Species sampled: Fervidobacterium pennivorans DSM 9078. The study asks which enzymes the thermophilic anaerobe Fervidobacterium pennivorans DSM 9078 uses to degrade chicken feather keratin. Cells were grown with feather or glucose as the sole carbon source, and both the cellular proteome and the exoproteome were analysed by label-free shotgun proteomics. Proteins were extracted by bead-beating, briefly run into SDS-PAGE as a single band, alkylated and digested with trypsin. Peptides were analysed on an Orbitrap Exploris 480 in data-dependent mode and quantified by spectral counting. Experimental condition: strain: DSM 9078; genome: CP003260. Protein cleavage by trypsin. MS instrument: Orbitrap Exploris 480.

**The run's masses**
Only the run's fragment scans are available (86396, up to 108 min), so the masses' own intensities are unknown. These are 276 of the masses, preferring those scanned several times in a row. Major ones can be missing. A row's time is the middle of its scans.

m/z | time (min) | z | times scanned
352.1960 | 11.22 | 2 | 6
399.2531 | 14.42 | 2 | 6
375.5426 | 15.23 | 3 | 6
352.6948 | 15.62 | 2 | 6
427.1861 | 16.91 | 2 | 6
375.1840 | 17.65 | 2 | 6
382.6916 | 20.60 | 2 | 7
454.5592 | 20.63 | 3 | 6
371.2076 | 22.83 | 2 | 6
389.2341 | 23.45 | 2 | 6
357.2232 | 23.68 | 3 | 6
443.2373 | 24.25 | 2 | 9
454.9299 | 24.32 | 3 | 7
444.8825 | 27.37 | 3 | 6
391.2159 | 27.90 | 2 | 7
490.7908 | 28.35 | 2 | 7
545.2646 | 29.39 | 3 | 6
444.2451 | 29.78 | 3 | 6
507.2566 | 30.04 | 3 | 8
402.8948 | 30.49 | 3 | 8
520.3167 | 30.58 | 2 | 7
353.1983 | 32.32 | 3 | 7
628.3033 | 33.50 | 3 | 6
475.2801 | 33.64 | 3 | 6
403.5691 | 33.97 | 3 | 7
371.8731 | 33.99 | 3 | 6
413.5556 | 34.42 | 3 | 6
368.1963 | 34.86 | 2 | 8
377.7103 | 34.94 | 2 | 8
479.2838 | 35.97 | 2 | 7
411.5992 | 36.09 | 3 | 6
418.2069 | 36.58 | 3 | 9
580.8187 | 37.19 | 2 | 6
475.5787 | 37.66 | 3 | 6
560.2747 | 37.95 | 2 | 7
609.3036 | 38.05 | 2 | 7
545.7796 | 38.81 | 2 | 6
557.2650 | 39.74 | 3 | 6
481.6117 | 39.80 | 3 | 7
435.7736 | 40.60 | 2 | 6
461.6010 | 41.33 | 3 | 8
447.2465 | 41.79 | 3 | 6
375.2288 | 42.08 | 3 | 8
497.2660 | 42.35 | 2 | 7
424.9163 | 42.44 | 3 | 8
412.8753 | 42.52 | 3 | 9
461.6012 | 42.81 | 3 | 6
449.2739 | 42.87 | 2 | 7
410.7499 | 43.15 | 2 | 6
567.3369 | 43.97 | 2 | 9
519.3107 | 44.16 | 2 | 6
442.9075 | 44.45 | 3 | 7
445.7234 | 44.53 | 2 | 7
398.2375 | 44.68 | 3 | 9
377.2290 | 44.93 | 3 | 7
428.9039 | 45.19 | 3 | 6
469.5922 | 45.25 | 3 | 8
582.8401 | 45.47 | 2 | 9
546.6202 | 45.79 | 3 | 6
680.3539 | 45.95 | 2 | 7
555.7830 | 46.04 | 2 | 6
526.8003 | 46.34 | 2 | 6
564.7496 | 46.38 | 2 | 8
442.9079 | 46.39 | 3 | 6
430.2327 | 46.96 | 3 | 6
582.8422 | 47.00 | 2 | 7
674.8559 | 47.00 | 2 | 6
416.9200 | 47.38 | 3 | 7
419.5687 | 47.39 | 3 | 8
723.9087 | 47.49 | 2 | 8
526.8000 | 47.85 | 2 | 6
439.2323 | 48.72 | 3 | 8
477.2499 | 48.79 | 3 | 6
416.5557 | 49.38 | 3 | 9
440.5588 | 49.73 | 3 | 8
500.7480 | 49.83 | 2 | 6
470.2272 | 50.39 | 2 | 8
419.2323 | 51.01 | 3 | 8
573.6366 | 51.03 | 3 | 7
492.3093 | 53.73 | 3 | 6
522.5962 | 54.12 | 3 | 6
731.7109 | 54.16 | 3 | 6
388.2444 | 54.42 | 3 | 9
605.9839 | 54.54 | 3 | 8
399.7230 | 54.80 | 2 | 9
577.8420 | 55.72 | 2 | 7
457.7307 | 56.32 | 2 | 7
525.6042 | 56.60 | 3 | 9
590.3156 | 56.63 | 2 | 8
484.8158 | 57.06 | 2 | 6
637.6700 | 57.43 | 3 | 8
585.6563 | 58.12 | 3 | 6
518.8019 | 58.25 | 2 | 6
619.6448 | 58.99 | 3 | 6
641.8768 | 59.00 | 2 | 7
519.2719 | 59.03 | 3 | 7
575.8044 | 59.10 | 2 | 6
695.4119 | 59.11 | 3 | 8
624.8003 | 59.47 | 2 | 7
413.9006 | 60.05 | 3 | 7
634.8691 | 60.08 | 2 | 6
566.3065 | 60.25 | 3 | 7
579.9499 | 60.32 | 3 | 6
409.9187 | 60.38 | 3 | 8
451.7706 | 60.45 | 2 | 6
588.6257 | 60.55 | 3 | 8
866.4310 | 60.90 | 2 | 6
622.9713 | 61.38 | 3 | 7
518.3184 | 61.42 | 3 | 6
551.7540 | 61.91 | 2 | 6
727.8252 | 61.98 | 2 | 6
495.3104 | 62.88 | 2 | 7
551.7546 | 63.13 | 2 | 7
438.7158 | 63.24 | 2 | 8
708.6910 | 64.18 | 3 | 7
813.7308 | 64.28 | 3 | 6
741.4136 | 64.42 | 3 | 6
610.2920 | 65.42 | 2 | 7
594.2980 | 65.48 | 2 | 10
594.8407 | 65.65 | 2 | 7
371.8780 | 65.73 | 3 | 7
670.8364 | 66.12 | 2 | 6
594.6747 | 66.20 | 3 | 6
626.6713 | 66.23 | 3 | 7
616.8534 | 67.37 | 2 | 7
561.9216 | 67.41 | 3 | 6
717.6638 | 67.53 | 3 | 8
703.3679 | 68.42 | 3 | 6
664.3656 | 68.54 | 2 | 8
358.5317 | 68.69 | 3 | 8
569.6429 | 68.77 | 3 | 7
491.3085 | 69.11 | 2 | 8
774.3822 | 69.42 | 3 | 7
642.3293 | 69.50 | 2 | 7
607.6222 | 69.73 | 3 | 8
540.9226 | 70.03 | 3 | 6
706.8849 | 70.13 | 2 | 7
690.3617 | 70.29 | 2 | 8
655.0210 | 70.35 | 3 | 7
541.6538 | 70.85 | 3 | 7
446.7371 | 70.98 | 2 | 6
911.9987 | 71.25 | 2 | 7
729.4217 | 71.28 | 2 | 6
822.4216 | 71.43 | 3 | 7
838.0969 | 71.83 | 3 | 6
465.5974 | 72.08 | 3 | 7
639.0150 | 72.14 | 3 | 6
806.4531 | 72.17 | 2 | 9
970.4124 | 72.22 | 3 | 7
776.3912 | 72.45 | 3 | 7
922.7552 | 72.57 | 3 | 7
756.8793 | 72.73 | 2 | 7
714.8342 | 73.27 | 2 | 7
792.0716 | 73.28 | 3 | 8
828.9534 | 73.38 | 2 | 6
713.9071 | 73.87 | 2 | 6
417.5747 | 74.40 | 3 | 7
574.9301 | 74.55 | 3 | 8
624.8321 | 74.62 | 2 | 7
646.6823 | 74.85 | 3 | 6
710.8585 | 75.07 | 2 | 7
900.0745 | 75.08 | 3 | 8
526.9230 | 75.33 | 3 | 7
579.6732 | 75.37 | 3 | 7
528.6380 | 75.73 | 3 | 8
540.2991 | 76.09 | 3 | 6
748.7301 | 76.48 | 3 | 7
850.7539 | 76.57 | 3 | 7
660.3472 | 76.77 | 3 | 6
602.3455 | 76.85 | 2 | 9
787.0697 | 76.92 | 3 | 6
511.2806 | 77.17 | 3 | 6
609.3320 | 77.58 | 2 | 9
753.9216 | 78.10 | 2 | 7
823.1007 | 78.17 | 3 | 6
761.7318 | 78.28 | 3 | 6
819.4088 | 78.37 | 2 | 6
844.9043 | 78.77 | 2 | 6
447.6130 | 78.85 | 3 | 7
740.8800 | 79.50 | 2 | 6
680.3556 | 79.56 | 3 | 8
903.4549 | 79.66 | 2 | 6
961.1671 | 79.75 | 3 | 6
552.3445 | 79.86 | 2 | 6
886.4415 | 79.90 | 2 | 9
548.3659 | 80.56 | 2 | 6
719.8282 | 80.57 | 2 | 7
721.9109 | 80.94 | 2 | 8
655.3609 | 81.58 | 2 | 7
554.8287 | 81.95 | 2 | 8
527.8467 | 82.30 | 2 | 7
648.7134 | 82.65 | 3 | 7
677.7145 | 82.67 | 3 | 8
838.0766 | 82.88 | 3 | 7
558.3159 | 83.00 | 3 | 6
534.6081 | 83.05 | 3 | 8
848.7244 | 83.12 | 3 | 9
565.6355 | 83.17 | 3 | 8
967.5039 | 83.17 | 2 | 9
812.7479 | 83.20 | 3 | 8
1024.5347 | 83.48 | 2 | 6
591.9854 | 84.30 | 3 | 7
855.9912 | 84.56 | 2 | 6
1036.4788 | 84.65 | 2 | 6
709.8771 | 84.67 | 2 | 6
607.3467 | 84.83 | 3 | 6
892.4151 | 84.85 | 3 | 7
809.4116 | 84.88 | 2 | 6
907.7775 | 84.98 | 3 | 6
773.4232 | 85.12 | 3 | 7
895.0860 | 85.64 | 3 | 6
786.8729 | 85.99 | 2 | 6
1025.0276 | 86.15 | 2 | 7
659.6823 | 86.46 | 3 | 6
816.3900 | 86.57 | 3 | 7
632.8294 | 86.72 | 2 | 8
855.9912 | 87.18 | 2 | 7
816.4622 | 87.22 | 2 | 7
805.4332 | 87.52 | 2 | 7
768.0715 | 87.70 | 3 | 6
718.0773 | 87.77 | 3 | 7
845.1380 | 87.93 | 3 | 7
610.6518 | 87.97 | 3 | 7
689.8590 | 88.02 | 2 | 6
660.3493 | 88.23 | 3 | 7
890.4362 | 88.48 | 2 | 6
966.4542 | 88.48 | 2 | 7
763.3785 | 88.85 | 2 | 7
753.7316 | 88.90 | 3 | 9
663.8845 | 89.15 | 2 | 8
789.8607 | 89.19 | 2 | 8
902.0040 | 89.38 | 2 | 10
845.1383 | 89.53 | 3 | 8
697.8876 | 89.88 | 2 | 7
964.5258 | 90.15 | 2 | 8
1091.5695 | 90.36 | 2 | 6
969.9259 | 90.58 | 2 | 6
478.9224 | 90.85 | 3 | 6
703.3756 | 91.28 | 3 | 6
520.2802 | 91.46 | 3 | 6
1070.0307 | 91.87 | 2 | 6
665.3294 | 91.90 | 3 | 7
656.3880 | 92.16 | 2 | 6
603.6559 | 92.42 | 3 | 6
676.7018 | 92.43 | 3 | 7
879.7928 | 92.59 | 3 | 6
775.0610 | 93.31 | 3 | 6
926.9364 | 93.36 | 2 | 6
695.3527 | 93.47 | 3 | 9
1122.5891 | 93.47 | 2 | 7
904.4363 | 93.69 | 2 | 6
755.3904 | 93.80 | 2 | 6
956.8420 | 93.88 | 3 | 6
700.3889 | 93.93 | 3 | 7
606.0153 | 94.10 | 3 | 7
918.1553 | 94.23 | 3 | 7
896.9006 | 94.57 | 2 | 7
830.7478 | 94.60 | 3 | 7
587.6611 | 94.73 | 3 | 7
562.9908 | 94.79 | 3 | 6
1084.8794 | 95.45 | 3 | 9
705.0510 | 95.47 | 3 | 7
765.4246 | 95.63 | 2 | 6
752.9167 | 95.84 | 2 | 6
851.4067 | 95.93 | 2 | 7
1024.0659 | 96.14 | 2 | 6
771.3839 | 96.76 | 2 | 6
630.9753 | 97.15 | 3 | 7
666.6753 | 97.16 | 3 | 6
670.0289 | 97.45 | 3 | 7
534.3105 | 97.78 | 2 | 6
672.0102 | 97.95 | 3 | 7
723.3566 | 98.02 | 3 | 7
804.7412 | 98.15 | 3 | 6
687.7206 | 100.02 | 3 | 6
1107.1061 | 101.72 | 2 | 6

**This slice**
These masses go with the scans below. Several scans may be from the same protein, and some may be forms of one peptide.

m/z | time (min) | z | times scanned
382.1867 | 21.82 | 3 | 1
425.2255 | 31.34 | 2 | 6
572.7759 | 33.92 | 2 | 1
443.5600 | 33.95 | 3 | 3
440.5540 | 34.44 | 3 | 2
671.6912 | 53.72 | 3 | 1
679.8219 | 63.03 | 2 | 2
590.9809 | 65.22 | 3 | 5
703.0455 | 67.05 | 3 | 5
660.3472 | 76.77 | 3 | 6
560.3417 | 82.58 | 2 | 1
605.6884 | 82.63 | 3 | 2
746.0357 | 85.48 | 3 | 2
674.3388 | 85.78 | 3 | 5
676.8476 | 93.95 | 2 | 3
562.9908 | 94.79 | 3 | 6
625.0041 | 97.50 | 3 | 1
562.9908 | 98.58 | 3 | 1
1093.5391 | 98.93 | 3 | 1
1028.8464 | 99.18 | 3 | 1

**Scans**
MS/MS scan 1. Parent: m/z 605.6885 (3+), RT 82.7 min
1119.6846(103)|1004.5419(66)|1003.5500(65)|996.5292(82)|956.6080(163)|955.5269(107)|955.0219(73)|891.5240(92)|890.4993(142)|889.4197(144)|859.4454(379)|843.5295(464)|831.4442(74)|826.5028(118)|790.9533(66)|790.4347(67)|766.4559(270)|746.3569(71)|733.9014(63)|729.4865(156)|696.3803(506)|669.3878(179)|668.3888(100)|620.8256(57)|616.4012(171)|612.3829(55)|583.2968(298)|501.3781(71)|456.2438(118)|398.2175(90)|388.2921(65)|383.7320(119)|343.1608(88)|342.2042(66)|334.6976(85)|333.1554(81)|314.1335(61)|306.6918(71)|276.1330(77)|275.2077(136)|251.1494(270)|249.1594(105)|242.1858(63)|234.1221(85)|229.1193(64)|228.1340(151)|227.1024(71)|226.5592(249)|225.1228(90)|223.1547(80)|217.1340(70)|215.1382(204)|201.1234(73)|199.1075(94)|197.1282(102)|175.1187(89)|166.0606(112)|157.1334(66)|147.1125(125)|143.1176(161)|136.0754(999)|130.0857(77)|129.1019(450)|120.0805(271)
Top hit: LHFQGIYINLDLLKK, firm
Source protein: ABC-type sugar transport system, periplasmic component (Ferpe_0452, H9UAP9)
Interpreted peaks:
- imm(F), 120.0805
- y1-18, 129.1019
- y1-17, 130.0857
- imm(Y), 136.0754
- y1, 147.1125
- LD-28 internal, 201.1234
- a2, 223.1547
- IN internal, 228.1340
- LD internal, 229.1193
- LK internal, 242.1858
- b2, 251.1494
- y2, 275.2077
- FQ internal, 276.1330
- FQG internal, 333.1554
- LDL internal, 342.2042
- NLD internal, 343.1608
- y3, 388.2921
- b3, 398.2175
- INLD internal, 456.2438
- y4, 501.3781
- b5, 583.2968
- y5, 616.4012
- a6, 668.3888
- b6, 696.3803
- y6, 729.4865
- y7-17, 826.5028
- a7, 831.4442
- y7, 843.5295
- b7, 859.4454
- y8, 956.6080
- y9, 1119.6846

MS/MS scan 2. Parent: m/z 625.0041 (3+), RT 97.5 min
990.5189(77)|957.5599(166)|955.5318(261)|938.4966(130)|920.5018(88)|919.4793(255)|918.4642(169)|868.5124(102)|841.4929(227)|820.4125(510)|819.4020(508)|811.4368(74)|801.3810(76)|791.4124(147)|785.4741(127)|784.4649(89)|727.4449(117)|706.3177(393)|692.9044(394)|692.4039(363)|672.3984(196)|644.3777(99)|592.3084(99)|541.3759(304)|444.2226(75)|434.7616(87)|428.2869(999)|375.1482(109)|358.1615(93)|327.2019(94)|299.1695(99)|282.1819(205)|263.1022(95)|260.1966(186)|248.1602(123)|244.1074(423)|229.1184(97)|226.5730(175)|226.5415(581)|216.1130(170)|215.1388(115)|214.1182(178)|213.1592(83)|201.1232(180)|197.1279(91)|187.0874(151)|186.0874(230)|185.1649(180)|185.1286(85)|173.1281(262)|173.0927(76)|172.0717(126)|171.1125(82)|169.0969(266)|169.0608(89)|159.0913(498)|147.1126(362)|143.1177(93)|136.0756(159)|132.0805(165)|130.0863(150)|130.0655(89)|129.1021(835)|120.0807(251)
Top hit: KWEFDLVNGGWLPAIK, tentative or KWEFDLVNGGWIPAIK, tentative
I/L variants: identical fragment masses.
Source protein: ABC-type sugar transport system, periplasmic component (Ferpe_0452, H9UAP9)
Interpreted peaks, taking the likeliest candidate:
- imm(F), 120.0807
- y1-18, 129.1021
- y1-17, 130.0863
- y1, 147.1126
- imm(W), 159.0913
- y2, 260.1966
- LPA internal, 282.1819
- LVN internal, 327.2019
- y4, 428.2869
- b3, 444.2226
- y5, 541.3759
- b5, 706.3177
- y6, 727.4449
- y7, 784.4649
- a6, 791.4124
- b6-18, 801.3810
- b6, 819.4020
- b6 13C, 820.4125
- y8, 841.4929
- b7, 918.4642
- y9-17, 938.4966
- y9, 955.5318

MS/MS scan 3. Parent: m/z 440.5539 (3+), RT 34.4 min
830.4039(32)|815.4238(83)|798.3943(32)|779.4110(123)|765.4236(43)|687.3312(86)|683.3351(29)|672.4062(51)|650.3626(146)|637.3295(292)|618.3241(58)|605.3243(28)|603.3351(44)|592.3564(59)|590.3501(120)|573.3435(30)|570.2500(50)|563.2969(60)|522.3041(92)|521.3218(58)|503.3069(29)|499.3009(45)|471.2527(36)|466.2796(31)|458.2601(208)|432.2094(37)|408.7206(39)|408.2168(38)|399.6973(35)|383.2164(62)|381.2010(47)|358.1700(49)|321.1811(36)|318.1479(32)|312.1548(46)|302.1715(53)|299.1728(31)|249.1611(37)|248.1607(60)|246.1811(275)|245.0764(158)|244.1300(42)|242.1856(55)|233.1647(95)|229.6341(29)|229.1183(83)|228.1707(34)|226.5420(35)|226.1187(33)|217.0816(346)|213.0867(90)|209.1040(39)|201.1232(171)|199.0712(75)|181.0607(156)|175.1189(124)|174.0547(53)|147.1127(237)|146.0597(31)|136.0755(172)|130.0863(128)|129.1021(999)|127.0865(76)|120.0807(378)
Top hit: DEFLKNDPDVK, firm
Source protein: ABC-type sugar transport system, periplasmic component (Ferpe_0452, H9UAP9)
Interpreted peaks:
- imm(F), 120.0807
- y1-18, 129.1021
- y1-17, 130.0863
- y1, 147.1127
- a2, 217.0816
- y2-18, 228.1707
- y4^2+, 229.6341
- b2, 245.0764
- y2, 246.1811
- PDV internal, 312.1548
- KND internal, 358.1700
- y7^2+, 408.2168
- y7^2+ 13C, 408.7206
- y4, 458.2601
- LKND internal, 471.2527
- y6, 687.3312
- y7-17, 798.3943
- y7, 815.4238

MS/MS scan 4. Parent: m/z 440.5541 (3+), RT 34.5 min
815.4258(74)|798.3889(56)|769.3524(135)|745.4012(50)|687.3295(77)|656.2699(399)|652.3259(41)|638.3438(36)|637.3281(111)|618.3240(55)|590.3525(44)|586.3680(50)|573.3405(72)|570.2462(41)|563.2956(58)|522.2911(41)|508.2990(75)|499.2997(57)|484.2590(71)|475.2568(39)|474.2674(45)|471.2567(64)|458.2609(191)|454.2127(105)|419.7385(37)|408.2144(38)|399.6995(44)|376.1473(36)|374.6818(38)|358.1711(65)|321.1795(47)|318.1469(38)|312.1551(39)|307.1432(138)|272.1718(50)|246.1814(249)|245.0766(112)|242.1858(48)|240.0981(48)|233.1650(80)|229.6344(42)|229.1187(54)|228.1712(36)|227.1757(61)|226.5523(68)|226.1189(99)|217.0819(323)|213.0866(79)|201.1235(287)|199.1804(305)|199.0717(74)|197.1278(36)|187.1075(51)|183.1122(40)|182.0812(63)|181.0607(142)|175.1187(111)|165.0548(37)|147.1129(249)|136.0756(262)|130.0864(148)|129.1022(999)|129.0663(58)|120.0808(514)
Same precursor as scan 3 and at about the same time. Recurring here: scan 3's b2, y1, y2, y4, y4^2+, y6, y7 and y7^2+.
Top hit: DEFLKNDPDVK, firm
Source protein: ABC-type sugar transport system, periplasmic component (Ferpe_0452, H9UAP9)
Interpreted peaks:
- imm(F), 120.0808
- y1-18, 129.1022
- y1-17, 130.0864
- y1, 147.1129
- a2, 217.0819
- y2-18, 228.1712
- y4^2+, 229.6344
- b2, 245.0766
- y2, 246.1814
- PDV internal, 312.1551
- KND internal, 358.1711
- y7-17^2+, 399.6995
- y7^2+, 408.2144
- y4, 458.2609
- LKND internal, 471.2567
- y6, 687.3295
- y7, 815.4258

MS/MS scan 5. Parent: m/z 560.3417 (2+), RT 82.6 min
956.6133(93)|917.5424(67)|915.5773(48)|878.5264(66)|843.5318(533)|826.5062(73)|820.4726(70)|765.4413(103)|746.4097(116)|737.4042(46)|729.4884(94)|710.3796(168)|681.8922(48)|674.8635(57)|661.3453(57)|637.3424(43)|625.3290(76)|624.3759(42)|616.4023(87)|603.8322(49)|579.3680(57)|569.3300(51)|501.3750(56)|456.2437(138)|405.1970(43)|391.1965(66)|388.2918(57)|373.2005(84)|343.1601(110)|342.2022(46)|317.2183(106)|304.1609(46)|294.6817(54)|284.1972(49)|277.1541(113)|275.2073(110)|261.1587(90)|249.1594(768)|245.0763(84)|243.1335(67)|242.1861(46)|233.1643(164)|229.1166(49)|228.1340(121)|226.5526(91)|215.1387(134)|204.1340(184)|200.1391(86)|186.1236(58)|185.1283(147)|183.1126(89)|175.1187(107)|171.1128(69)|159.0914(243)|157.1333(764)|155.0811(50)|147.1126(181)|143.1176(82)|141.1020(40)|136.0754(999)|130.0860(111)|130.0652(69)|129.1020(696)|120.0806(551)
Relative to scan 1, the neutral mass is about 695.37 Da lighter. The peaks in common include scan 1's y1, y2, y3, y4, y5, y6, y7 and y8.
Top hit: YINLDLLKK, firm
Source protein: ABC-type sugar transport system, periplasmic component (Ferpe_0452, H9UAP9)
Interpreted peaks:
- y1-18, 129.1020
- y1-17, 130.0860
- imm(Y), 136.0754
- y1, 147.1126
- a2, 249.1594
- y2, 275.2073
- b2, 277.1541
- LDL internal, 342.2022
- NLD internal, 343.1601
- y3, 388.2918
- b3, 391.1965
- INLD internal, 456.2437
- y4, 501.3750
- y5, 616.4023
- y6, 729.4884
- y7-17, 826.5062
- y7, 843.5318
- y8, 956.6133

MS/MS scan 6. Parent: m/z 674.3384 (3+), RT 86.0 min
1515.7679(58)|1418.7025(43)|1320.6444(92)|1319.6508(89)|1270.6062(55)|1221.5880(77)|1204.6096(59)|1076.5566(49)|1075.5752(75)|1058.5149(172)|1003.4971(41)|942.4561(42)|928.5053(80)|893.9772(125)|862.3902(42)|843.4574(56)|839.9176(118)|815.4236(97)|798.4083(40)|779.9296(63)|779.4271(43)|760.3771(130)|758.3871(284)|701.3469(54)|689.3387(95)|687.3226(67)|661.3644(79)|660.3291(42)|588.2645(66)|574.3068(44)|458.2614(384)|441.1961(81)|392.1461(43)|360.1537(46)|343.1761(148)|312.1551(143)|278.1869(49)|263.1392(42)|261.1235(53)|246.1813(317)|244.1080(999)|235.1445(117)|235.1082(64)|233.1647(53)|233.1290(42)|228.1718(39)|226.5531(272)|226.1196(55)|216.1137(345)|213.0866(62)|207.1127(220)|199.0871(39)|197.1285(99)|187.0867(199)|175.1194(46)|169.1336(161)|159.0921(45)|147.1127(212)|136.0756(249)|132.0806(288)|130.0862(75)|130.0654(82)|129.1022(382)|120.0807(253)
Compared with scan 4, this peptide measures about 701.35 Da heavier. The peaks in common include scan 4's y1, y2, y4, y6 and y7.
Top hit: GWVYPVDEFLKNDPDVK, firm
Source protein: ABC-type sugar transport system, periplasmic component (Ferpe_0452, H9UAP9)
Interpreted peaks:
- imm(F), 120.0807
- y1-18, 129.1022
- y1-17, 130.0862
- imm(Y), 136.0756
- y1, 147.1127
- imm(W), 159.0921
- PV-28 internal, 169.1336
- PV internal, 197.1285
- DP internal, 213.0866
- a2, 216.1137
- y2-18, 228.1718
- YP-28 internal, 233.1290
- VY-28 internal, 235.1445
- b2, 244.1080
- y2, 246.1813
- YP internal, 261.1235
- VY internal, 263.1392
- PVD internal, 312.1551
- b3, 343.1761
- DEF internal, 392.1461
- PVDE internal, 441.1961
- y4, 458.2614
- PVDEF internal, 588.2645
- y11^2+, 660.3291
- y6, 687.3226
- y12-17^2+, 701.3469
- y13^2+, 758.3871
- y7, 815.4236
- y14^2+, 839.9176
- y8, 928.5053
- y9, 1075.5752
- y10, 1204.6096
- y11, 1319.6508
- y11 13C, 1320.6444
- y12, 1418.7025
- y13, 1515.7679

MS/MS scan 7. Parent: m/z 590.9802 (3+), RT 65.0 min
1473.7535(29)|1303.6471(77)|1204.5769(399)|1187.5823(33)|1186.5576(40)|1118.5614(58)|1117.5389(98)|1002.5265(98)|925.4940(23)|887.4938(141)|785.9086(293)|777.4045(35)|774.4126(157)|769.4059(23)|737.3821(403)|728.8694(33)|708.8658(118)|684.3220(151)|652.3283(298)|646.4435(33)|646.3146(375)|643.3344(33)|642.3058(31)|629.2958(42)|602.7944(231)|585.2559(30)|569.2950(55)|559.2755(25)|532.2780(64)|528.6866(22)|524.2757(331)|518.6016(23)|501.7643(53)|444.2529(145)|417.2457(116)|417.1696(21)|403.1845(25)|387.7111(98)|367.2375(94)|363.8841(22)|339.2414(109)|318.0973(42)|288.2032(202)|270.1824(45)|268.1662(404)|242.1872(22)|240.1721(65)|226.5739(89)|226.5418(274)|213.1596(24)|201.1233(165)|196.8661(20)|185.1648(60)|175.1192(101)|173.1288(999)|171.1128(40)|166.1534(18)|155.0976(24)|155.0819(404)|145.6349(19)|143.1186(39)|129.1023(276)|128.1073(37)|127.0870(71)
Top hit: SIPGLVSDDLKNDELR, firm
Source protein: ABC-type sugar transport system, periplasmic component (Ferpe_0452, H9UAP9)
Interpreted peaks:
- PG-28 internal, 127.0870
- GL-28 internal, 143.1186
- PG internal, 155.0819
- GL internal, 171.1128
- a2, 173.1288
- y1, 175.1192
- LV-28 internal, 185.1648
- b2, 201.1233
- LV internal, 213.1596
- LK internal, 242.1872
- IPG internal, 268.1662
- a3, 270.1824
- y2, 288.2032
- y6^2+, 387.7111
- y3, 417.2457
- y7^2+, 444.2529
- y8^2+, 501.7643
- y14^3+, 524.2757
- y4, 532.2780
- y9^2+, 559.2755
- PGLVSD internal, 569.2950
- y10^2+, 602.7944
- y5-17, 629.2958
- y5, 646.3146
- y11^2+, 652.3283
- y12^2+, 708.8658
- y13-17^2+, 728.8694
- y13^2+, 737.3821
- b8, 769.4059
- y6, 774.4126
- y14^2+, 785.9086
- y7, 887.4938
- y8, 1002.5265
- y9, 1117.5389
- y10, 1204.5769
- y11, 1303.6471
- y13, 1473.7535

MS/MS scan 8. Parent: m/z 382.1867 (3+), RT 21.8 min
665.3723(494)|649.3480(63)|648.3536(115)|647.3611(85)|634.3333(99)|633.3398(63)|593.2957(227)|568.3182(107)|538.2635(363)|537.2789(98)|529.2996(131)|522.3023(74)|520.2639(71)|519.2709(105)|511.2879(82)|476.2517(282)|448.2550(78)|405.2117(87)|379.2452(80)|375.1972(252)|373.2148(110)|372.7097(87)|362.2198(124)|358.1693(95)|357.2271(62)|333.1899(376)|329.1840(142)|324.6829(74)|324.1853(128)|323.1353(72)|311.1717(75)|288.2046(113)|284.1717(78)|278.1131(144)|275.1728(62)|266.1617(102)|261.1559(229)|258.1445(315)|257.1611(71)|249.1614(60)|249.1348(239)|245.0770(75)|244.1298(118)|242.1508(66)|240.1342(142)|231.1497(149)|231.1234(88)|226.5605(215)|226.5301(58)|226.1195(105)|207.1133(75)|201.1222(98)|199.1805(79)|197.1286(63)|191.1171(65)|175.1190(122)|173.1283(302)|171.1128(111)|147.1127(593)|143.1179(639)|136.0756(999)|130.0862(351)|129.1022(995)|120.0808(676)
Top hit: KEAFMYNNK, firm
Source protein: ABC-type sugar transport system, periplasmic component (Ferpe_0452, H9UAP9)
Interpreted peaks:
- imm(F), 120.0808
- y1-18, 129.1022
- y1-17, 130.0862
- imm(Y), 136.0756
- y1, 147.1127
- b2-18, 240.1342
- y2-17, 244.1298
- b2, 258.1445
- y2, 261.1559
- b3-18, 311.1717
- b3, 329.1840
- y3-17, 358.1693
- y3, 375.1972
- a4, 448.2550
- b4, 476.2517
- y4, 538.2635

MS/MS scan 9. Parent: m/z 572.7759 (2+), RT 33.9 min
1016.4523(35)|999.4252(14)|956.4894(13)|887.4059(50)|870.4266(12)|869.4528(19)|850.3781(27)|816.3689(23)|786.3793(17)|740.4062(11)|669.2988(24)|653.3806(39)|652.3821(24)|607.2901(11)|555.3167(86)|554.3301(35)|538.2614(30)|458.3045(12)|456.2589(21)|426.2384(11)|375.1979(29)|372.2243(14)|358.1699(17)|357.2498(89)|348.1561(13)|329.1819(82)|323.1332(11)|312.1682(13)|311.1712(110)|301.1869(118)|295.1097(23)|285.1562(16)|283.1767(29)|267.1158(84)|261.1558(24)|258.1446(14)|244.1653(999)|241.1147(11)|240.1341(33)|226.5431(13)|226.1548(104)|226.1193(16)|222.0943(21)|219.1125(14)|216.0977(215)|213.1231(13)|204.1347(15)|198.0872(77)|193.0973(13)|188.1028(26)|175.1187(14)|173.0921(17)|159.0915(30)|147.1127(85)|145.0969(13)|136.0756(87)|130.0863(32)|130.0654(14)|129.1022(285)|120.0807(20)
The same neutral mass as scan 8, in a different charge state, but 12 min later. The peaks in common include that scan's b2, b3, y1, y2, y3 and y4.
Top hit: KEAFMYNNK, firm
Source protein: ABC-type sugar transport system, periplasmic component (Ferpe_0452, H9UAP9)
Interpreted peaks:
- imm(F), 120.0807
- y1-18, 129.1022
- y1-17, 130.0863
- imm(Y), 136.0756
- y1, 147.1127
- b2-18, 240.1341
- b2-17, 241.1147
- b2, 258.1446
- y2, 261.1558
- a3, 301.1869
- b3-18, 311.1712
- b3, 329.1819
- EAF internal, 348.1561
- y3-17, 358.1699
- y3, 375.1979
- y4, 538.2614
- b5, 607.2901
- y5, 669.2988
- y6, 816.3689
- y7, 887.4059
- y8-17, 999.4252
- y8, 1016.4523

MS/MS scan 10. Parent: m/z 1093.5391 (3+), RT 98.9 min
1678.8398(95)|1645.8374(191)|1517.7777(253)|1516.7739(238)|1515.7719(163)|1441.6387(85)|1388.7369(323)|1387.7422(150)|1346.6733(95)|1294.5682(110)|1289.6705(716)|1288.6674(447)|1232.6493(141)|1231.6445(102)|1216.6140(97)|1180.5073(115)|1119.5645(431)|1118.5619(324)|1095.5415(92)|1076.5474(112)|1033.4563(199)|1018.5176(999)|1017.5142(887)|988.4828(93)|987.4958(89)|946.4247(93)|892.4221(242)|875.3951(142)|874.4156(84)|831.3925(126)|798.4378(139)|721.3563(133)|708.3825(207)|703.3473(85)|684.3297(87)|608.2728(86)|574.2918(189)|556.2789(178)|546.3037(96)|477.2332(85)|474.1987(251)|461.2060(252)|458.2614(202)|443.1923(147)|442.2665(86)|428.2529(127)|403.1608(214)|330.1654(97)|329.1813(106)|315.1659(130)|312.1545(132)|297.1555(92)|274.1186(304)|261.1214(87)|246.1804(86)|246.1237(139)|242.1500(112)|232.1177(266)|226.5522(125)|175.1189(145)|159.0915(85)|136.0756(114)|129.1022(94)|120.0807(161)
Against scan 6, the neutral mass is about 1257.60 Da heavier. The peaks in common include that scan's y2, y4 and y13.
Top hit: SWEALPYPVSQGWVYPVDEFLKNDPDVK, good
Source protein: ABC-type sugar transport system, periplasmic component (Ferpe_0452, H9UAP9)
Interpreted peaks:
- imm(F), 120.0807
- y1-18, 129.1022
- imm(Y), 136.0756
- imm(W), 159.0915
- a2, 246.1237
- y2, 246.1804
- b2, 274.1186
- VSQ-18 internal, 297.1555
- PVD internal, 312.1545
- VSQ internal, 315.1659
- b3, 403.1608
- y4, 458.2614
- b4, 474.1987
- b6, 684.3297
- y19^2+, 1118.5619
- y21^2+, 1216.6140
- y23^2+, 1346.6733
- y13, 1515.7719
- y13 13C, 1516.7739
- y13 13C2, 1517.7777
- y14, 1678.8398

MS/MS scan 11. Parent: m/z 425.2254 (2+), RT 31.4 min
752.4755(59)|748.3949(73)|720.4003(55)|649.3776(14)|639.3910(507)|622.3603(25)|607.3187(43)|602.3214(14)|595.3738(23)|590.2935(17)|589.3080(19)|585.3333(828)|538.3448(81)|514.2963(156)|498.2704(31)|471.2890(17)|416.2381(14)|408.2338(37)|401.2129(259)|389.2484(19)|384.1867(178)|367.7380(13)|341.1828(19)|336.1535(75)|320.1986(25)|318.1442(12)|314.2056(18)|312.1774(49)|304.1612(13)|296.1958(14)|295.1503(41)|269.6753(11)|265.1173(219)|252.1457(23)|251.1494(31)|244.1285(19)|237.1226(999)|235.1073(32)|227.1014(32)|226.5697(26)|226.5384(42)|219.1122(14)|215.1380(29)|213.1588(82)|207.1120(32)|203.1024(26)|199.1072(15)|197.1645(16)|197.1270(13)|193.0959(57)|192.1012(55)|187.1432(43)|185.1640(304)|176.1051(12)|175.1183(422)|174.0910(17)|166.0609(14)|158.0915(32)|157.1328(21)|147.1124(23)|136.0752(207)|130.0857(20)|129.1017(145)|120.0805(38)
Top hit: TYALPER, firm
Source protein: ABC-type sugar transport system, periplasmic component (Ferpe_0452, H9UAP9)
Interpreted peaks:
- imm(Y), 136.0752
- y1-17, 158.0915
- y1, 175.1183
- PE-28 internal, 199.1072
- YA-28 internal, 207.1120
- PE internal, 227.1014
- YA internal, 235.1073
- a2, 237.1226
- b2, 265.1173
- y2, 304.1612
- b3-18, 318.1442
- b3, 336.1535
- y3-17, 384.1867
- y3, 401.2129
- y4, 514.2963
- y5, 585.3333
- y6, 748.3949

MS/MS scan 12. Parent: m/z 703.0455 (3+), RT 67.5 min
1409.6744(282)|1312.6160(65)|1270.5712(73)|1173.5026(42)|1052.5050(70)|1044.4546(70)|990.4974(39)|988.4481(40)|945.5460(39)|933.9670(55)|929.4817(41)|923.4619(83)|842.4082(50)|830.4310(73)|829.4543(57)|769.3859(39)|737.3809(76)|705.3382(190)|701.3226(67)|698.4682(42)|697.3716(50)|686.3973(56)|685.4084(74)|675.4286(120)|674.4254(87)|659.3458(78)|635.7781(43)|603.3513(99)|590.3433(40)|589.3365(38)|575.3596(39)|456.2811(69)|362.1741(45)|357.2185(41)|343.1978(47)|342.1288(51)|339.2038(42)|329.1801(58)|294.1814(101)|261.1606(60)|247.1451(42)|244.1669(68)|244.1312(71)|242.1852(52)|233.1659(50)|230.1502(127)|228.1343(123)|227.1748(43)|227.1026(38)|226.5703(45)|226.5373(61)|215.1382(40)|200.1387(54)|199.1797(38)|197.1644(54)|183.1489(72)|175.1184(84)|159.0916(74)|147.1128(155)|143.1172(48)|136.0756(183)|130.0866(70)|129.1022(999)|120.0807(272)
Top hit: KLNLTKPPYEWSVEQFK, firm
Source protein: ABC-type sugar transport system, periplasmic component (Ferpe_0452, H9UAP9)
Interpreted peaks:
- imm(F), 120.0807
- y1-18, 129.1022
- y1-17, 130.0866
- imm(Y), 136.0756
- y1, 147.1128
- imm(W), 159.0916
- b2, 242.1852
- y2, 294.1814
- NLT internal, 329.1801
- b3-17, 339.2038
- precursor-17^3+, 697.3716
- y11^2+, 705.3382
- y6, 737.3809
- y12^2+, 769.3859
- y7, 923.4619
- y8, 1052.5050
- y10, 1312.6160
- y11, 1409.6744

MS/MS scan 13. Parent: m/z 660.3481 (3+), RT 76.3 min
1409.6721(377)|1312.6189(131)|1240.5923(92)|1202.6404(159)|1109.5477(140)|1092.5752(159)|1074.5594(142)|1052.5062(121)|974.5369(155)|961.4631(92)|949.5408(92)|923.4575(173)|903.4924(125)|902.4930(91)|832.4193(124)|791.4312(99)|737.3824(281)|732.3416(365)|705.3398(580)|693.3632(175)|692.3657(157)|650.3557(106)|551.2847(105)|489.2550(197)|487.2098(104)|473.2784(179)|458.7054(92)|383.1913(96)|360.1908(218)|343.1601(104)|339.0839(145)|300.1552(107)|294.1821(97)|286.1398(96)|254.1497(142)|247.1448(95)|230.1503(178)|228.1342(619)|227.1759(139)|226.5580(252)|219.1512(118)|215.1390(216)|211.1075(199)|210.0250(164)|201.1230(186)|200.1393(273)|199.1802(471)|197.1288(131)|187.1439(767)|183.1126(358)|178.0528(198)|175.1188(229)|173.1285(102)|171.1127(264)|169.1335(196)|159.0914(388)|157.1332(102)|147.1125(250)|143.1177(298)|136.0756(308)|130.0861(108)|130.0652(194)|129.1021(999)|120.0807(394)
Compared with scan 12, this peptide measures about 128.09 Da lighter. Shared peaks include that scan's y1, y2, y6, y7, y8, y10, y11 and y11^2+.
Top hit: LNLTKPPYEWSVEQFK, firm
Source protein: ABC-type sugar transport system, periplasmic component (Ferpe_0452, H9UAP9)
Interpreted peaks:
- imm(F), 120.0807
- y1-18, 129.1021
- y1-17, 130.0861
- imm(Y), 136.0756
- y1, 147.1125
- imm(W), 159.0914
- a2, 200.1393
- b2-17, 211.1075
- b2, 228.1342
- y2, 294.1821
- y6-18^2+, 360.1908
- y4, 551.2847
- y5, 650.3557
- y11^2+, 705.3398
- y6, 737.3824
- y7, 923.4575
- y8, 1052.5062
- y10, 1312.6189
- y11, 1409.6721

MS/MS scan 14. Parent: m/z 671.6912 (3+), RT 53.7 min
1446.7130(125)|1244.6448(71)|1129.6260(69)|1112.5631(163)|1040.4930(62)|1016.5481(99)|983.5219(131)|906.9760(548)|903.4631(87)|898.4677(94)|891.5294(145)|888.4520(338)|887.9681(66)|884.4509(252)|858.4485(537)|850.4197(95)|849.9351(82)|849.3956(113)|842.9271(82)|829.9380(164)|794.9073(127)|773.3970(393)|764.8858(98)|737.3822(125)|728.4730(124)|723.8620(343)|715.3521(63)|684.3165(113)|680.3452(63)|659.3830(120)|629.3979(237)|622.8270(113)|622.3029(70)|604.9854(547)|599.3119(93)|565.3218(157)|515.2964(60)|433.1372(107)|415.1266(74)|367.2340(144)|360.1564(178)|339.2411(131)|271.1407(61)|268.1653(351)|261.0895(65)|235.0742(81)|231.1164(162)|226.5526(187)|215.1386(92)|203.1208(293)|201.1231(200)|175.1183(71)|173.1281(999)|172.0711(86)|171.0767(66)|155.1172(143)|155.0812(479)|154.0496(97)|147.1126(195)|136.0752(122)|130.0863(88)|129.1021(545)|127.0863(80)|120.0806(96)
Against scan 7, the neutral mass is about 242.13 Da heavier. Recurring here: that scan's b2. Moved by the same mass, divided by the ion's charge: that scan's y3 to 659.3830 (y5 here), y5 to 888.4520 (y7 here), y6 to 1016.5481 (y8 here), y7 to 1129.6260 (y9 here), y7^2+ to 565.3218 (y9^2+ here).
Top hit: SIPGLVSDDLKNDELRNK, firm
Source protein: ABC-type sugar transport system, periplasmic component (Ferpe_0452, H9UAP9)
Interpreted peaks:
- PG-28 internal, 127.0863
- y1-18, 129.1021
- y1-17, 130.0863
- y1, 147.1126
- PG internal, 155.0812
- a2, 173.1281
- b2, 201.1231
- IPG internal, 268.1653
- PGLV internal, 367.2340
- y9^2+, 565.3218
- y16^3+, 604.9854
- y10^2+, 622.8270
- y5, 659.3830
- y11^2+, 680.3452
- y12-17^2+, 715.3521
- y12^2+, 723.8620
- y13-17^2+, 764.8858
- y13^2+, 773.3970
- y14^2+, 829.9380
- y15-17^2+, 849.9351
- y15^2+, 858.4485
- y7, 888.4520
- y16-17^2+, 898.4677
- y16^2+, 906.9760
- y8, 1016.5481
- y9, 1129.6260
- y12, 1446.7130

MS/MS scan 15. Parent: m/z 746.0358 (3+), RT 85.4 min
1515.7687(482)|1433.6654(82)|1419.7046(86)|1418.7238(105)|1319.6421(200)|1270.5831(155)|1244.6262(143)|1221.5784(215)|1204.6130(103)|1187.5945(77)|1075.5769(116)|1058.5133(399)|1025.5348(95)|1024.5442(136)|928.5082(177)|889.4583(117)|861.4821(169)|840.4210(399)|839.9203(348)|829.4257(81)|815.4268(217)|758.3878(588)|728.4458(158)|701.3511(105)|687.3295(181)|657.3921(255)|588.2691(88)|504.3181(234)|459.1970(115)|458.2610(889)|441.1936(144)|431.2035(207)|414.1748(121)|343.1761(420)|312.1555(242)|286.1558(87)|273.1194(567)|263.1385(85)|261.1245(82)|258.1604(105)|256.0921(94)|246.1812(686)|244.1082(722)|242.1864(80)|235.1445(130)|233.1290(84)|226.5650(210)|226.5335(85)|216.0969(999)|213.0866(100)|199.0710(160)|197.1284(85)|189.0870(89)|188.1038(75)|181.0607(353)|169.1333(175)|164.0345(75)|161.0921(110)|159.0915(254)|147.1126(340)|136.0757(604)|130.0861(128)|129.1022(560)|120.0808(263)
Against scan 6, this peptide measures about 215.09 Da heavier. Recurring here: that scan's y8, y9, y10, y11, y12, y13, y13^2+ and y14^2+. Shifted by that mass: that scan's b2 to 459.1970 (b4 here).
Top hit: SQGWVYPVDEFLKNDPDVK, firm
Source protein: ABC-type sugar transport system, periplasmic component (Ferpe_0452, H9UAP9)
Interpreted peaks:
- imm(F), 120.0808
- y1-18, 129.1022
- y1-17, 130.0861
- imm(Y), 136.0757
- y1, 147.1126
- imm(W), 159.0915
- PV-28 internal, 169.1333
- a2, 188.1038
- PV internal, 197.1284
- b2-17, 199.0710
- DP internal, 213.0866
- b2, 216.0969
- YP-28 internal, 233.1290
- VY-28 internal, 235.1445
- LK internal, 242.1864
- GW internal, 244.1082
- y2, 246.1812
- b3-17, 256.0921
- WV-28 internal, 258.1604
- YP internal, 261.1245
- VY internal, 263.1385
- b3, 273.1194
- WV internal, 286.1558
- PVD internal, 312.1555
- GWV internal, 343.1761
- a4, 431.2035
- y4, 458.2610
- b4, 459.1970
- PVDEF internal, 588.2691
- y6, 687.3295
- y12-17^2+, 701.3511
- y13^2+, 758.3878
- y7, 815.4268
- y14^2+, 839.9203
- y14^2+ 13C, 840.4210
- y15^2+, 889.4583
- y8, 928.5082
- y9, 1075.5769
- y10-17, 1187.5945
- y10, 1204.6130
- y11, 1319.6421
- y12, 1418.7238
- y13, 1515.7687

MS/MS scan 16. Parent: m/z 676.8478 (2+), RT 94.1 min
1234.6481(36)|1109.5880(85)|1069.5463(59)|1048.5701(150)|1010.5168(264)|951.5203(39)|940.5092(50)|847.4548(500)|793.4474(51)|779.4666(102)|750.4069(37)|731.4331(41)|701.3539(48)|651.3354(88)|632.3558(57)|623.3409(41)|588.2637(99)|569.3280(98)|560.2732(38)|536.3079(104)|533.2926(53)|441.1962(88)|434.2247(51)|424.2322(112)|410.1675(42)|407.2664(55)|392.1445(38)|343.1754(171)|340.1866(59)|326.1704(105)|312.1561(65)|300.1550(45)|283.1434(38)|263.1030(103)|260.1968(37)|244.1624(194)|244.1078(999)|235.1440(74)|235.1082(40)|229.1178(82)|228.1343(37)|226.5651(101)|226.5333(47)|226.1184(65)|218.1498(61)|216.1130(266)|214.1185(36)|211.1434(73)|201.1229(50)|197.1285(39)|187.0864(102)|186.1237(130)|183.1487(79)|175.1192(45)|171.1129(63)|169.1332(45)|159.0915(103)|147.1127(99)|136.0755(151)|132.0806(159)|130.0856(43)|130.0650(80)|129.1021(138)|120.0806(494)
Compared with scan 6, this peptide measures about 668.31 Da lighter. Recurring here: scan 6's b2, b3 and y1. Moved by the same mass, divided by the ion's charge: that scan's y8 to 260.1968 (y2 here), y9 to 407.2664 (y3 here), y10 to 536.3079 (y4 here), y11 to 651.3354 (y5 here), y11^2+ to 326.1704 (y5^2+ here).
Top hit: GWVYPVDEFLK, firm
Source protein: ABC-type sugar transport system, periplasmic component (Ferpe_0452, H9UAP9)
Interpreted peaks:
- imm(F), 120.0806
- y1-18, 129.1021
- y1-17, 130.0856
- imm(Y), 136.0755
- y1, 147.1127
- imm(W), 159.0915
- PV-28 internal, 169.1332
- PV internal, 197.1285
- a2, 216.1130
- b2, 244.1078
- y2, 260.1968
- PVD internal, 312.1561
- y5^2+, 326.1704
- b3, 343.1754
- DEF internal, 392.1445
- y3, 407.2664
- y7^2+, 424.2322
- PVDE internal, 441.1962
- y4, 536.3079
- PVDEF internal, 588.2637
- y5, 651.3354
- PVDEFL internal, 701.3539
- y6, 750.4069
- y7, 847.4548
- y8, 1010.5168
- y9, 1109.5880

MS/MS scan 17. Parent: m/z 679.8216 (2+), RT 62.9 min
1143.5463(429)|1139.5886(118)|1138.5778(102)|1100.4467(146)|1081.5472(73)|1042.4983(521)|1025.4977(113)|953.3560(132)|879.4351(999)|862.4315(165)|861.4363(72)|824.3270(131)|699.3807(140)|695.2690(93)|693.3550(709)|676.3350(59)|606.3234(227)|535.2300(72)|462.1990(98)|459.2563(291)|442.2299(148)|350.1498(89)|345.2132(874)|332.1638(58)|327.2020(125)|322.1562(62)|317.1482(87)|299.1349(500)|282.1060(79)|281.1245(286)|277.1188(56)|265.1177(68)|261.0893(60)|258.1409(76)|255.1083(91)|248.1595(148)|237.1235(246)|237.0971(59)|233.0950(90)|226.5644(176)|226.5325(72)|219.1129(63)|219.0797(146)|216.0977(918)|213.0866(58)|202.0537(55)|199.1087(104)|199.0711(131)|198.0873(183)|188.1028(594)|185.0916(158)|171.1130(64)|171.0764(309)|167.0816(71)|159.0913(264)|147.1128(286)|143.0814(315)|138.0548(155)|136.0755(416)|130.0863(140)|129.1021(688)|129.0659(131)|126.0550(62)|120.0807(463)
Top hit: NTTYWSFNPTK, firm
Source protein: ABC-type sugar transport system, periplasmic component (Ferpe_0452, H9UAP9)
Interpreted peaks:
- imm(F), 120.0807
- y1-18, 129.1021
- y1-17, 130.0863
- imm(Y), 136.0755
- y1, 147.1128
- imm(W), 159.0913
- PT-28 internal, 171.1130
- a2, 188.1028
- b2-18, 198.0873
- b2-17, 199.0711
- PT internal, 199.1087
- b2, 216.0977
- TY-28 internal, 237.1235
- y2, 248.1595
- TY internal, 265.1177
- b3-18, 299.1349
- b3, 317.1482
- YW-28 internal, 322.1562
- y3-18, 327.2020
- y3, 345.2132
- YW internal, 350.1498
- y4-17, 442.2299
- y4, 459.2563
- b4-18, 462.1990
- WSFN internal, 535.2300
- y5, 606.3234
- y6-17, 676.3350
- y6, 693.3550
- y7, 879.4351
- y8, 1042.4983
- y9, 1143.5463

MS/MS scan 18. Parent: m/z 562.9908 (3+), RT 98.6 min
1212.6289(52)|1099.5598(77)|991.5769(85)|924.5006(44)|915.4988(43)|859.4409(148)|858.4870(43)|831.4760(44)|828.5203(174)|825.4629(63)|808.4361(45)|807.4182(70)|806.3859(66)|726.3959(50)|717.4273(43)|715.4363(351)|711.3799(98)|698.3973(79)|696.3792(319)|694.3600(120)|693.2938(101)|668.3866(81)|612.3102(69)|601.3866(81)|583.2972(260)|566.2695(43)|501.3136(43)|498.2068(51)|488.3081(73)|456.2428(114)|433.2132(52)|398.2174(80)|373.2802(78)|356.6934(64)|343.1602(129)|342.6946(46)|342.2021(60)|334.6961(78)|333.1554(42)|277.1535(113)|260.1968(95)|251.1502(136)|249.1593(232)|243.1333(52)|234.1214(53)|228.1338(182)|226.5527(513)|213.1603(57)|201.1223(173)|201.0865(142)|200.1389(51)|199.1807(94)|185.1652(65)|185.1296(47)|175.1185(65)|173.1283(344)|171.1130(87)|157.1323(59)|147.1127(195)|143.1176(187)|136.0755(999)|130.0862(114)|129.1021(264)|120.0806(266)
Relative to scan 1, the neutral mass is about 128.09 Da lighter. Shared peaks include that scan's b2, b3, b5, b6, b7 and y1. Moved by the same mass: that scan's y3 to 260.1968 (y2 here), y4 to 373.2802 (y3 here), y5 to 488.3081 (y4 here), y6 to 601.3866 (y5 here), y7 to 715.4363 (y6 here).
Top hit: LHFQGIYINLDLLK, firm
Source protein: ABC-type sugar transport system, periplasmic component (Ferpe_0452, H9UAP9)
Interpreted peaks:
- imm(F), 120.0806
- y1-18, 129.1021
- y1-17, 130.0862
- imm(Y), 136.0755
- GI-28 internal, 143.1176
- y1, 147.1127
- GI internal, 171.1130
- IN-28 internal, 200.1389
- IN internal, 228.1338
- IY-28 internal, 249.1593
- b2, 251.1502
- y2, 260.1968
- IY internal, 277.1535
- FQG internal, 333.1554
- LDL internal, 342.2021
- NLD internal, 343.1602
- y3, 373.2802
- b3, 398.2174
- INLD internal, 456.2428
- y4, 488.3081
- b5-17, 566.2695
- b5, 583.2972
- y5, 601.3866
- a6, 668.3866
- b6, 696.3792
- y6-17, 698.3973
- y6, 715.4363
- y7, 828.5203
- b7, 859.4409
- y8, 991.5769

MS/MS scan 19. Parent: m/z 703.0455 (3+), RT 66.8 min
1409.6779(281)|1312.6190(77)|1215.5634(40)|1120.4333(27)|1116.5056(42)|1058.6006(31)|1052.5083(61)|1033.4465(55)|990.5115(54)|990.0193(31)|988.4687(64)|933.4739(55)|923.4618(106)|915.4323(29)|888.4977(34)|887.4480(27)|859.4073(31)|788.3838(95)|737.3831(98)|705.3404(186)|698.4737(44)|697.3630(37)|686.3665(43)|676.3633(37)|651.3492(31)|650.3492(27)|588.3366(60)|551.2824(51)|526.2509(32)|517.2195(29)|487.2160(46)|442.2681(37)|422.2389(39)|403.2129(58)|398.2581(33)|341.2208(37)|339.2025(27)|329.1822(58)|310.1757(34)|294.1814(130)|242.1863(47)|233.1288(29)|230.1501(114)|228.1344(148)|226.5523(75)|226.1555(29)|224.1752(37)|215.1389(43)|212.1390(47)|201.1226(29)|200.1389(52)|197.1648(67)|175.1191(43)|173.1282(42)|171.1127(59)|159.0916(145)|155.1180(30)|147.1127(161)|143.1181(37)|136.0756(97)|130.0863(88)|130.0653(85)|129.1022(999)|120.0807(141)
The same precursor as scan 12. Shared peaks include scan 12's y1, y2, y6, y7, y8, y10, y11 and y11^2+.
Top hit: KLNLTKPPYEWSVEQFK, firm
Source protein: ABC-type sugar transport system, periplasmic component (Ferpe_0452, H9UAP9)
Interpreted peaks:
- imm(F), 120.0807
- y1-18, 129.1022
- y1-17, 130.0863
- imm(Y), 136.0756
- y1, 147.1127
- imm(W), 159.0916
- LN-28 internal, 200.1389
- TK-18 internal, 212.1390
- LT internal, 215.1389
- b2-18, 224.1752
- b4-18^2+, 226.1555
- LN internal, 228.1344
- TK internal, 230.1501
- b2, 242.1863
- y2, 294.1814
- NLT internal, 329.1822
- b3-17, 339.2025
- b6-17^2+, 341.2208
- b7^2+, 398.2581
- y3, 422.2389
- LNLT internal, 442.2681
- PPYE internal, 487.2160
- y4, 551.2824
- y5, 650.3492
- y11^2+, 705.3404
- y6, 737.3831
- y7, 923.4618
- y15^2+, 933.4739
- y16^2+, 990.0193
- y8, 1052.5083
- y9, 1215.5634
- y10, 1312.6190
- y11, 1409.6779

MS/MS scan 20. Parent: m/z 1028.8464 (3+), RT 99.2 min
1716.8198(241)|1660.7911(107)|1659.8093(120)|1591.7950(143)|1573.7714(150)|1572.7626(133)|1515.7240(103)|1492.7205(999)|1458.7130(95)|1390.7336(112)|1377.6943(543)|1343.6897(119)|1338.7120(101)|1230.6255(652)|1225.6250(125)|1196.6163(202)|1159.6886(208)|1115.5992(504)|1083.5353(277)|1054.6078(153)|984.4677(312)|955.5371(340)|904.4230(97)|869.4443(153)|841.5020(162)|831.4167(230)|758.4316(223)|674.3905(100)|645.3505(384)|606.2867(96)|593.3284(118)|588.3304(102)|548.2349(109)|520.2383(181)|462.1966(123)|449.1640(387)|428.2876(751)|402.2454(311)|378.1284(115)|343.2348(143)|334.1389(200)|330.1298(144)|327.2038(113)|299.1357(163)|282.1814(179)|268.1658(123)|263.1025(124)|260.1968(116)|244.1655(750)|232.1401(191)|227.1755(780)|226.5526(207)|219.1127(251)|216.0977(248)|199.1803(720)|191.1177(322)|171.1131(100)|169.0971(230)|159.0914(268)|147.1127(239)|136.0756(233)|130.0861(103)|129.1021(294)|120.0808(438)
Top hit: NTTYWSFNPTKWEFDLVNGGWLPAIK, good
Source protein: ABC-type sugar transport system, periplasmic component (Ferpe_0452, H9UAP9)
Interpreted peaks:
- imm(F), 120.0808
- y1-18, 129.1021
- y1-17, 130.0861
- imm(Y), 136.0756
- y1, 147.1127
- imm(W), 159.0914
- b2, 216.0977
- y2, 260.1968
- LPA internal, 282.1814
- b3-18, 299.1357
- PTK internal, 327.2038
- y4, 428.2876
- b4-18, 462.1966
- y8, 841.5020
- y9, 955.5371
- y10, 1054.6078

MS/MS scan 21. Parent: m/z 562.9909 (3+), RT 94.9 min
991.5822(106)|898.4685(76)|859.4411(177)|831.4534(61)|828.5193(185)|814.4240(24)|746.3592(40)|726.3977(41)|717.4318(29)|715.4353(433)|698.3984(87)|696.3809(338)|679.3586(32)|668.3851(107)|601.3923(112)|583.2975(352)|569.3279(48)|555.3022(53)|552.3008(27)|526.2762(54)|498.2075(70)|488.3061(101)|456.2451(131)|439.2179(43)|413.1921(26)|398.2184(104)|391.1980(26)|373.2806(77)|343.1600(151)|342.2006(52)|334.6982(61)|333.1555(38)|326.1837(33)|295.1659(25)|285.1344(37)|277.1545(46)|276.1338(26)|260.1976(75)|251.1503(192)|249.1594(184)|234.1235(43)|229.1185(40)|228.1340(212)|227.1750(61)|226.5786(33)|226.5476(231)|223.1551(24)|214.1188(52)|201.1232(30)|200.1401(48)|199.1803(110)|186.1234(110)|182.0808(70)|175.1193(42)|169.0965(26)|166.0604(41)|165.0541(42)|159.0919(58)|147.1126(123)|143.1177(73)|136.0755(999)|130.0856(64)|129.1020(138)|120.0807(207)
The same precursor as scan 18, but 4 min earlier. Shared peaks include scan 18's y1, y2, y3, y4, y5, y6, y7 and y8.
Top hit: LHFQGIYINLDLLK, firm
Source protein: ABC-type sugar transport system, periplasmic component (Ferpe_0452, H9UAP9)
Interpreted peaks:
- imm(F), 120.0807
- y1-18, 129.1020
- y1-17, 130.0856
- imm(Y), 136.0755
- y1, 147.1126
- LL-28 internal, 199.1803
- IN-28 internal, 200.1401
- LD-28 internal, 201.1232
- a2, 223.1551
- LL internal, 227.1750
- IN internal, 228.1340
- LD internal, 229.1185
- IY-28 internal, 249.1594
- b2, 251.1503
- y2, 260.1976
- FQ internal, 276.1338
- IY internal, 277.1545
- HF internal, 285.1344
- FQG internal, 333.1555
- LDL internal, 342.2006
- NLD internal, 343.1600
- y3, 373.2806
- YIN internal, 391.1980
- b3, 398.2184
- HFQ internal, 413.1921
- INLD internal, 456.2451
- y4, 488.3061
- b4, 526.2762
- a5, 555.3022
- b5, 583.2975
- y5, 601.3923
- a6, 668.3851
- b6-17, 679.3586
- b6, 696.3809
- y6, 715.4353
- y7, 828.5193
- a7, 831.4534
- b7, 859.4411
- y8, 991.5822

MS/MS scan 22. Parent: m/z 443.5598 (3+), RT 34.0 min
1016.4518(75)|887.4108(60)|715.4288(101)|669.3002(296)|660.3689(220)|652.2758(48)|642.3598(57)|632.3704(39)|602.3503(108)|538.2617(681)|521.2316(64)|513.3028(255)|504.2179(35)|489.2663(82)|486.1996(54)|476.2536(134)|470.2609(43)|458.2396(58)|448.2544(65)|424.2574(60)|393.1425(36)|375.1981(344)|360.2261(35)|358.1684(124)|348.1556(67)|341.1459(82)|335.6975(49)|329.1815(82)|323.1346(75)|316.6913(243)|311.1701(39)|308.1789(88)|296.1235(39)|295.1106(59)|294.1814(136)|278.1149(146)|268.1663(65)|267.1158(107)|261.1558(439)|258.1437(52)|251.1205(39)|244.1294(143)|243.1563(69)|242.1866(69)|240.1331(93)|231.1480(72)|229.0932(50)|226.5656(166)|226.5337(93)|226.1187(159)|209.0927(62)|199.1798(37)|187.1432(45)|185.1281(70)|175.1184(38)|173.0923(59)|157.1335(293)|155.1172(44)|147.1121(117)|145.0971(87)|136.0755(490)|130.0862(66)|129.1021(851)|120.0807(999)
Against scan 8, the neutral mass is about 184.12 Da heavier. Shared peaks include scan 8's y1, y2, y3 and y4. Shifted by that mass: scan 8's b3 to 513.3028 (b5 here), b4 to 660.3689 (b6 here).
Top hit: ALKEAFMYNNK, firm
Source protein: ABC-type sugar transport system, periplasmic component (Ferpe_0452, H9UAP9)
Interpreted peaks:
- imm(F), 120.0807
- y1-18, 129.1021
- y1-17, 130.0862
- imm(Y), 136.0755
- y1, 147.1121
- a2, 157.1335
- b2, 185.1281
- NN internal, 229.0932
- KE-18 internal, 240.1331
- LK internal, 242.1866
- y2-17, 244.1294
- KE internal, 258.1437
- y2, 261.1558
- MY-28 internal, 267.1158
- YN internal, 278.1149
- MY internal, 295.1106
- KEA-18 internal, 311.1701
- KEA internal, 329.1815
- EAF internal, 348.1556
- y3-17, 358.1684
- y3, 375.1981
- b4-18, 424.2574
- KEAF internal, 476.2536
- b5, 513.3028
- y4-17, 521.2316
- y4, 538.2617
- b6-18, 642.3598
- y5-17, 652.2758
- b6, 660.3689
- y5, 669.3002
- y7, 887.4108
- y8, 1016.4518

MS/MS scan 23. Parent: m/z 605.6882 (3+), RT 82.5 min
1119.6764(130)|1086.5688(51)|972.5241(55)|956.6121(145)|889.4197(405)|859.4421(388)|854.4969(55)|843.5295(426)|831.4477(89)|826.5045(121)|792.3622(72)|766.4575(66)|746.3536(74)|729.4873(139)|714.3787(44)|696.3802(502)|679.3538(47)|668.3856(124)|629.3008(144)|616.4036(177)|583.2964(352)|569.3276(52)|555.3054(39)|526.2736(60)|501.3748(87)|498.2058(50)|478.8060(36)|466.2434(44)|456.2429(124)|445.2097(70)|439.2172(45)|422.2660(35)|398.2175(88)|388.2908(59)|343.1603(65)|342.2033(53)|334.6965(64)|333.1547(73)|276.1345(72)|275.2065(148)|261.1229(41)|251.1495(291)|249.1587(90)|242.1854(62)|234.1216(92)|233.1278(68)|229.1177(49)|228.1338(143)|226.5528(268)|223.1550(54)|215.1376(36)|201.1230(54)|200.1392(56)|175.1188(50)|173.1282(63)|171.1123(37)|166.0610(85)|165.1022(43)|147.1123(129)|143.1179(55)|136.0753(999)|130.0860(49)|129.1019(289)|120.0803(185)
Same precursor as scan 1 and at about the same time. The peaks in common include scan 1's y2, y3, y4, y5, y6, y7, y8 and y9.
Top hit: LHFQGIYINLDLLKK, firm
Source protein: ABC-type sugar transport system, periplasmic component (Ferpe_0452, H9UAP9)
Interpreted peaks:
- imm(F), 120.0803
- y1-18, 129.1019
- y1-17, 130.0860
- imm(Y), 136.0753
- GI-28 internal, 143.1179
- y1, 147.1123
- GI internal, 171.1123
- IN-28 internal, 200.1392
- LD-28 internal, 201.1230
- a2, 223.1550
- IN internal, 228.1338
- LD internal, 229.1177
- LK internal, 242.1854
- b2, 251.1495
- y2, 275.2065
- FQ internal, 276.1345
- FQG internal, 333.1547
- LDL internal, 342.2033
- NLD internal, 343.1603
- y3, 388.2908
- b3, 398.2175
- y7^2+, 422.2660
- INLD internal, 456.2429
- y8^2+, 478.8060
- y4, 501.3748
- b4, 526.2736
- a5, 555.3054
- b5, 583.2964
- y5, 616.4036
- a6, 668.3856
- b6-17, 679.3538
- b6, 696.3802
- b12^2+, 714.3787
- y6, 729.4873
- y7-17, 826.5045
- a7, 831.4477
- y7, 843.5295
- b7, 859.4421
- y8, 956.6121
- b8, 972.5241
- b9, 1086.5688
- y9, 1119.6764

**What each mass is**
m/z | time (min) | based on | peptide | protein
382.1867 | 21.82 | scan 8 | KEAFMYNNK | ABC-type sugar transport system, periplasmic component (H9UAP9)
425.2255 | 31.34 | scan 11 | TYALPER | ABC-type sugar transport system, periplasmic component (H9UAP9)
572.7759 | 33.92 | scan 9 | KEAFMYNNK | ABC-type sugar transport system, periplasmic component (H9UAP9)
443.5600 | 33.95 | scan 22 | ALKEAFMYNNK | ABC-type sugar transport system, periplasmic component (H9UAP9)
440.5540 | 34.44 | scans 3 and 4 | DEFLKNDPDVK | ABC-type sugar transport system, periplasmic component (H9UAP9)
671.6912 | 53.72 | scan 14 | SIPGLVSDDLKNDELRNK | ABC-type sugar transport system, periplasmic component (H9UAP9)
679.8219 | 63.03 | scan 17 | NTTYWSFNPTK | ABC-type sugar transport system, periplasmic component (H9UAP9)
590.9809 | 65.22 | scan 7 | SIPGLVSDDLKNDELR | ABC-type sugar transport system, periplasmic component (H9UAP9)
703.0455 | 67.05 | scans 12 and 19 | KLNLTKPPYEWSVEQFK | ABC-type sugar transport system, periplasmic component (H9UAP9)
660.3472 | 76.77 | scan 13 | LNLTKPPYEWSVEQFK | ABC-type sugar transport system, periplasmic component (H9UAP9)
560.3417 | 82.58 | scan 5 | YINLDLLKK | ABC-type sugar transport system, periplasmic component (H9UAP9)
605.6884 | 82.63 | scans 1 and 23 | LHFQGIYINLDLLKK | ABC-type sugar transport system, periplasmic component (H9UAP9)
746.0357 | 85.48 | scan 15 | SQGWVYPVDEFLKNDPDVK | ABC-type sugar transport system, periplasmic component (H9UAP9)
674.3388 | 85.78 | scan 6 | GWVYPVDEFLKNDPDVK | ABC-type sugar transport system, periplasmic component (H9UAP9)
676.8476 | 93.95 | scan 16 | GWVYPVDEFLK | ABC-type sugar transport system, periplasmic component (H9UAP9)
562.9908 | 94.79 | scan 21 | LHFQGIYINLDLLK | ABC-type sugar transport system, periplasmic component (H9UAP9)
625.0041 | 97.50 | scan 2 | KWEFDLVNGGWLPAIK (I or L uncertain) | ABC-type sugar transport system, periplasmic component (H9UAP9)
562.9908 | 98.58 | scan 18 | LHFQGIYINLDLLK | ABC-type sugar transport system, periplasmic component (H9UAP9)
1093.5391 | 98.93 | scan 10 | SWEALPYPVSQGWVYPVDEFLKNDPDVK | ABC-type sugar transport system, periplasmic component (H9UAP9)
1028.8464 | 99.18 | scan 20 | NTTYWSFNPTKWEFDLVNGGWLPAIK | ABC-type sugar transport system, periplasmic component (H9UAP9)

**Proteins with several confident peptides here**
- Scans 1, 2, 3, 4, 5, 6, 7, 8, 9, 10, 11, 12, 13, 14, 15, 16, 17, 18, 19, 20, 21, 22 and 23: 18 peptides of ABC-type sugar transport system, periplasmic component (Ferpe_0452, H9UAP9). These scans cover residues 82-109, 114-162, 193-218 and 225-242 of its 462 residues.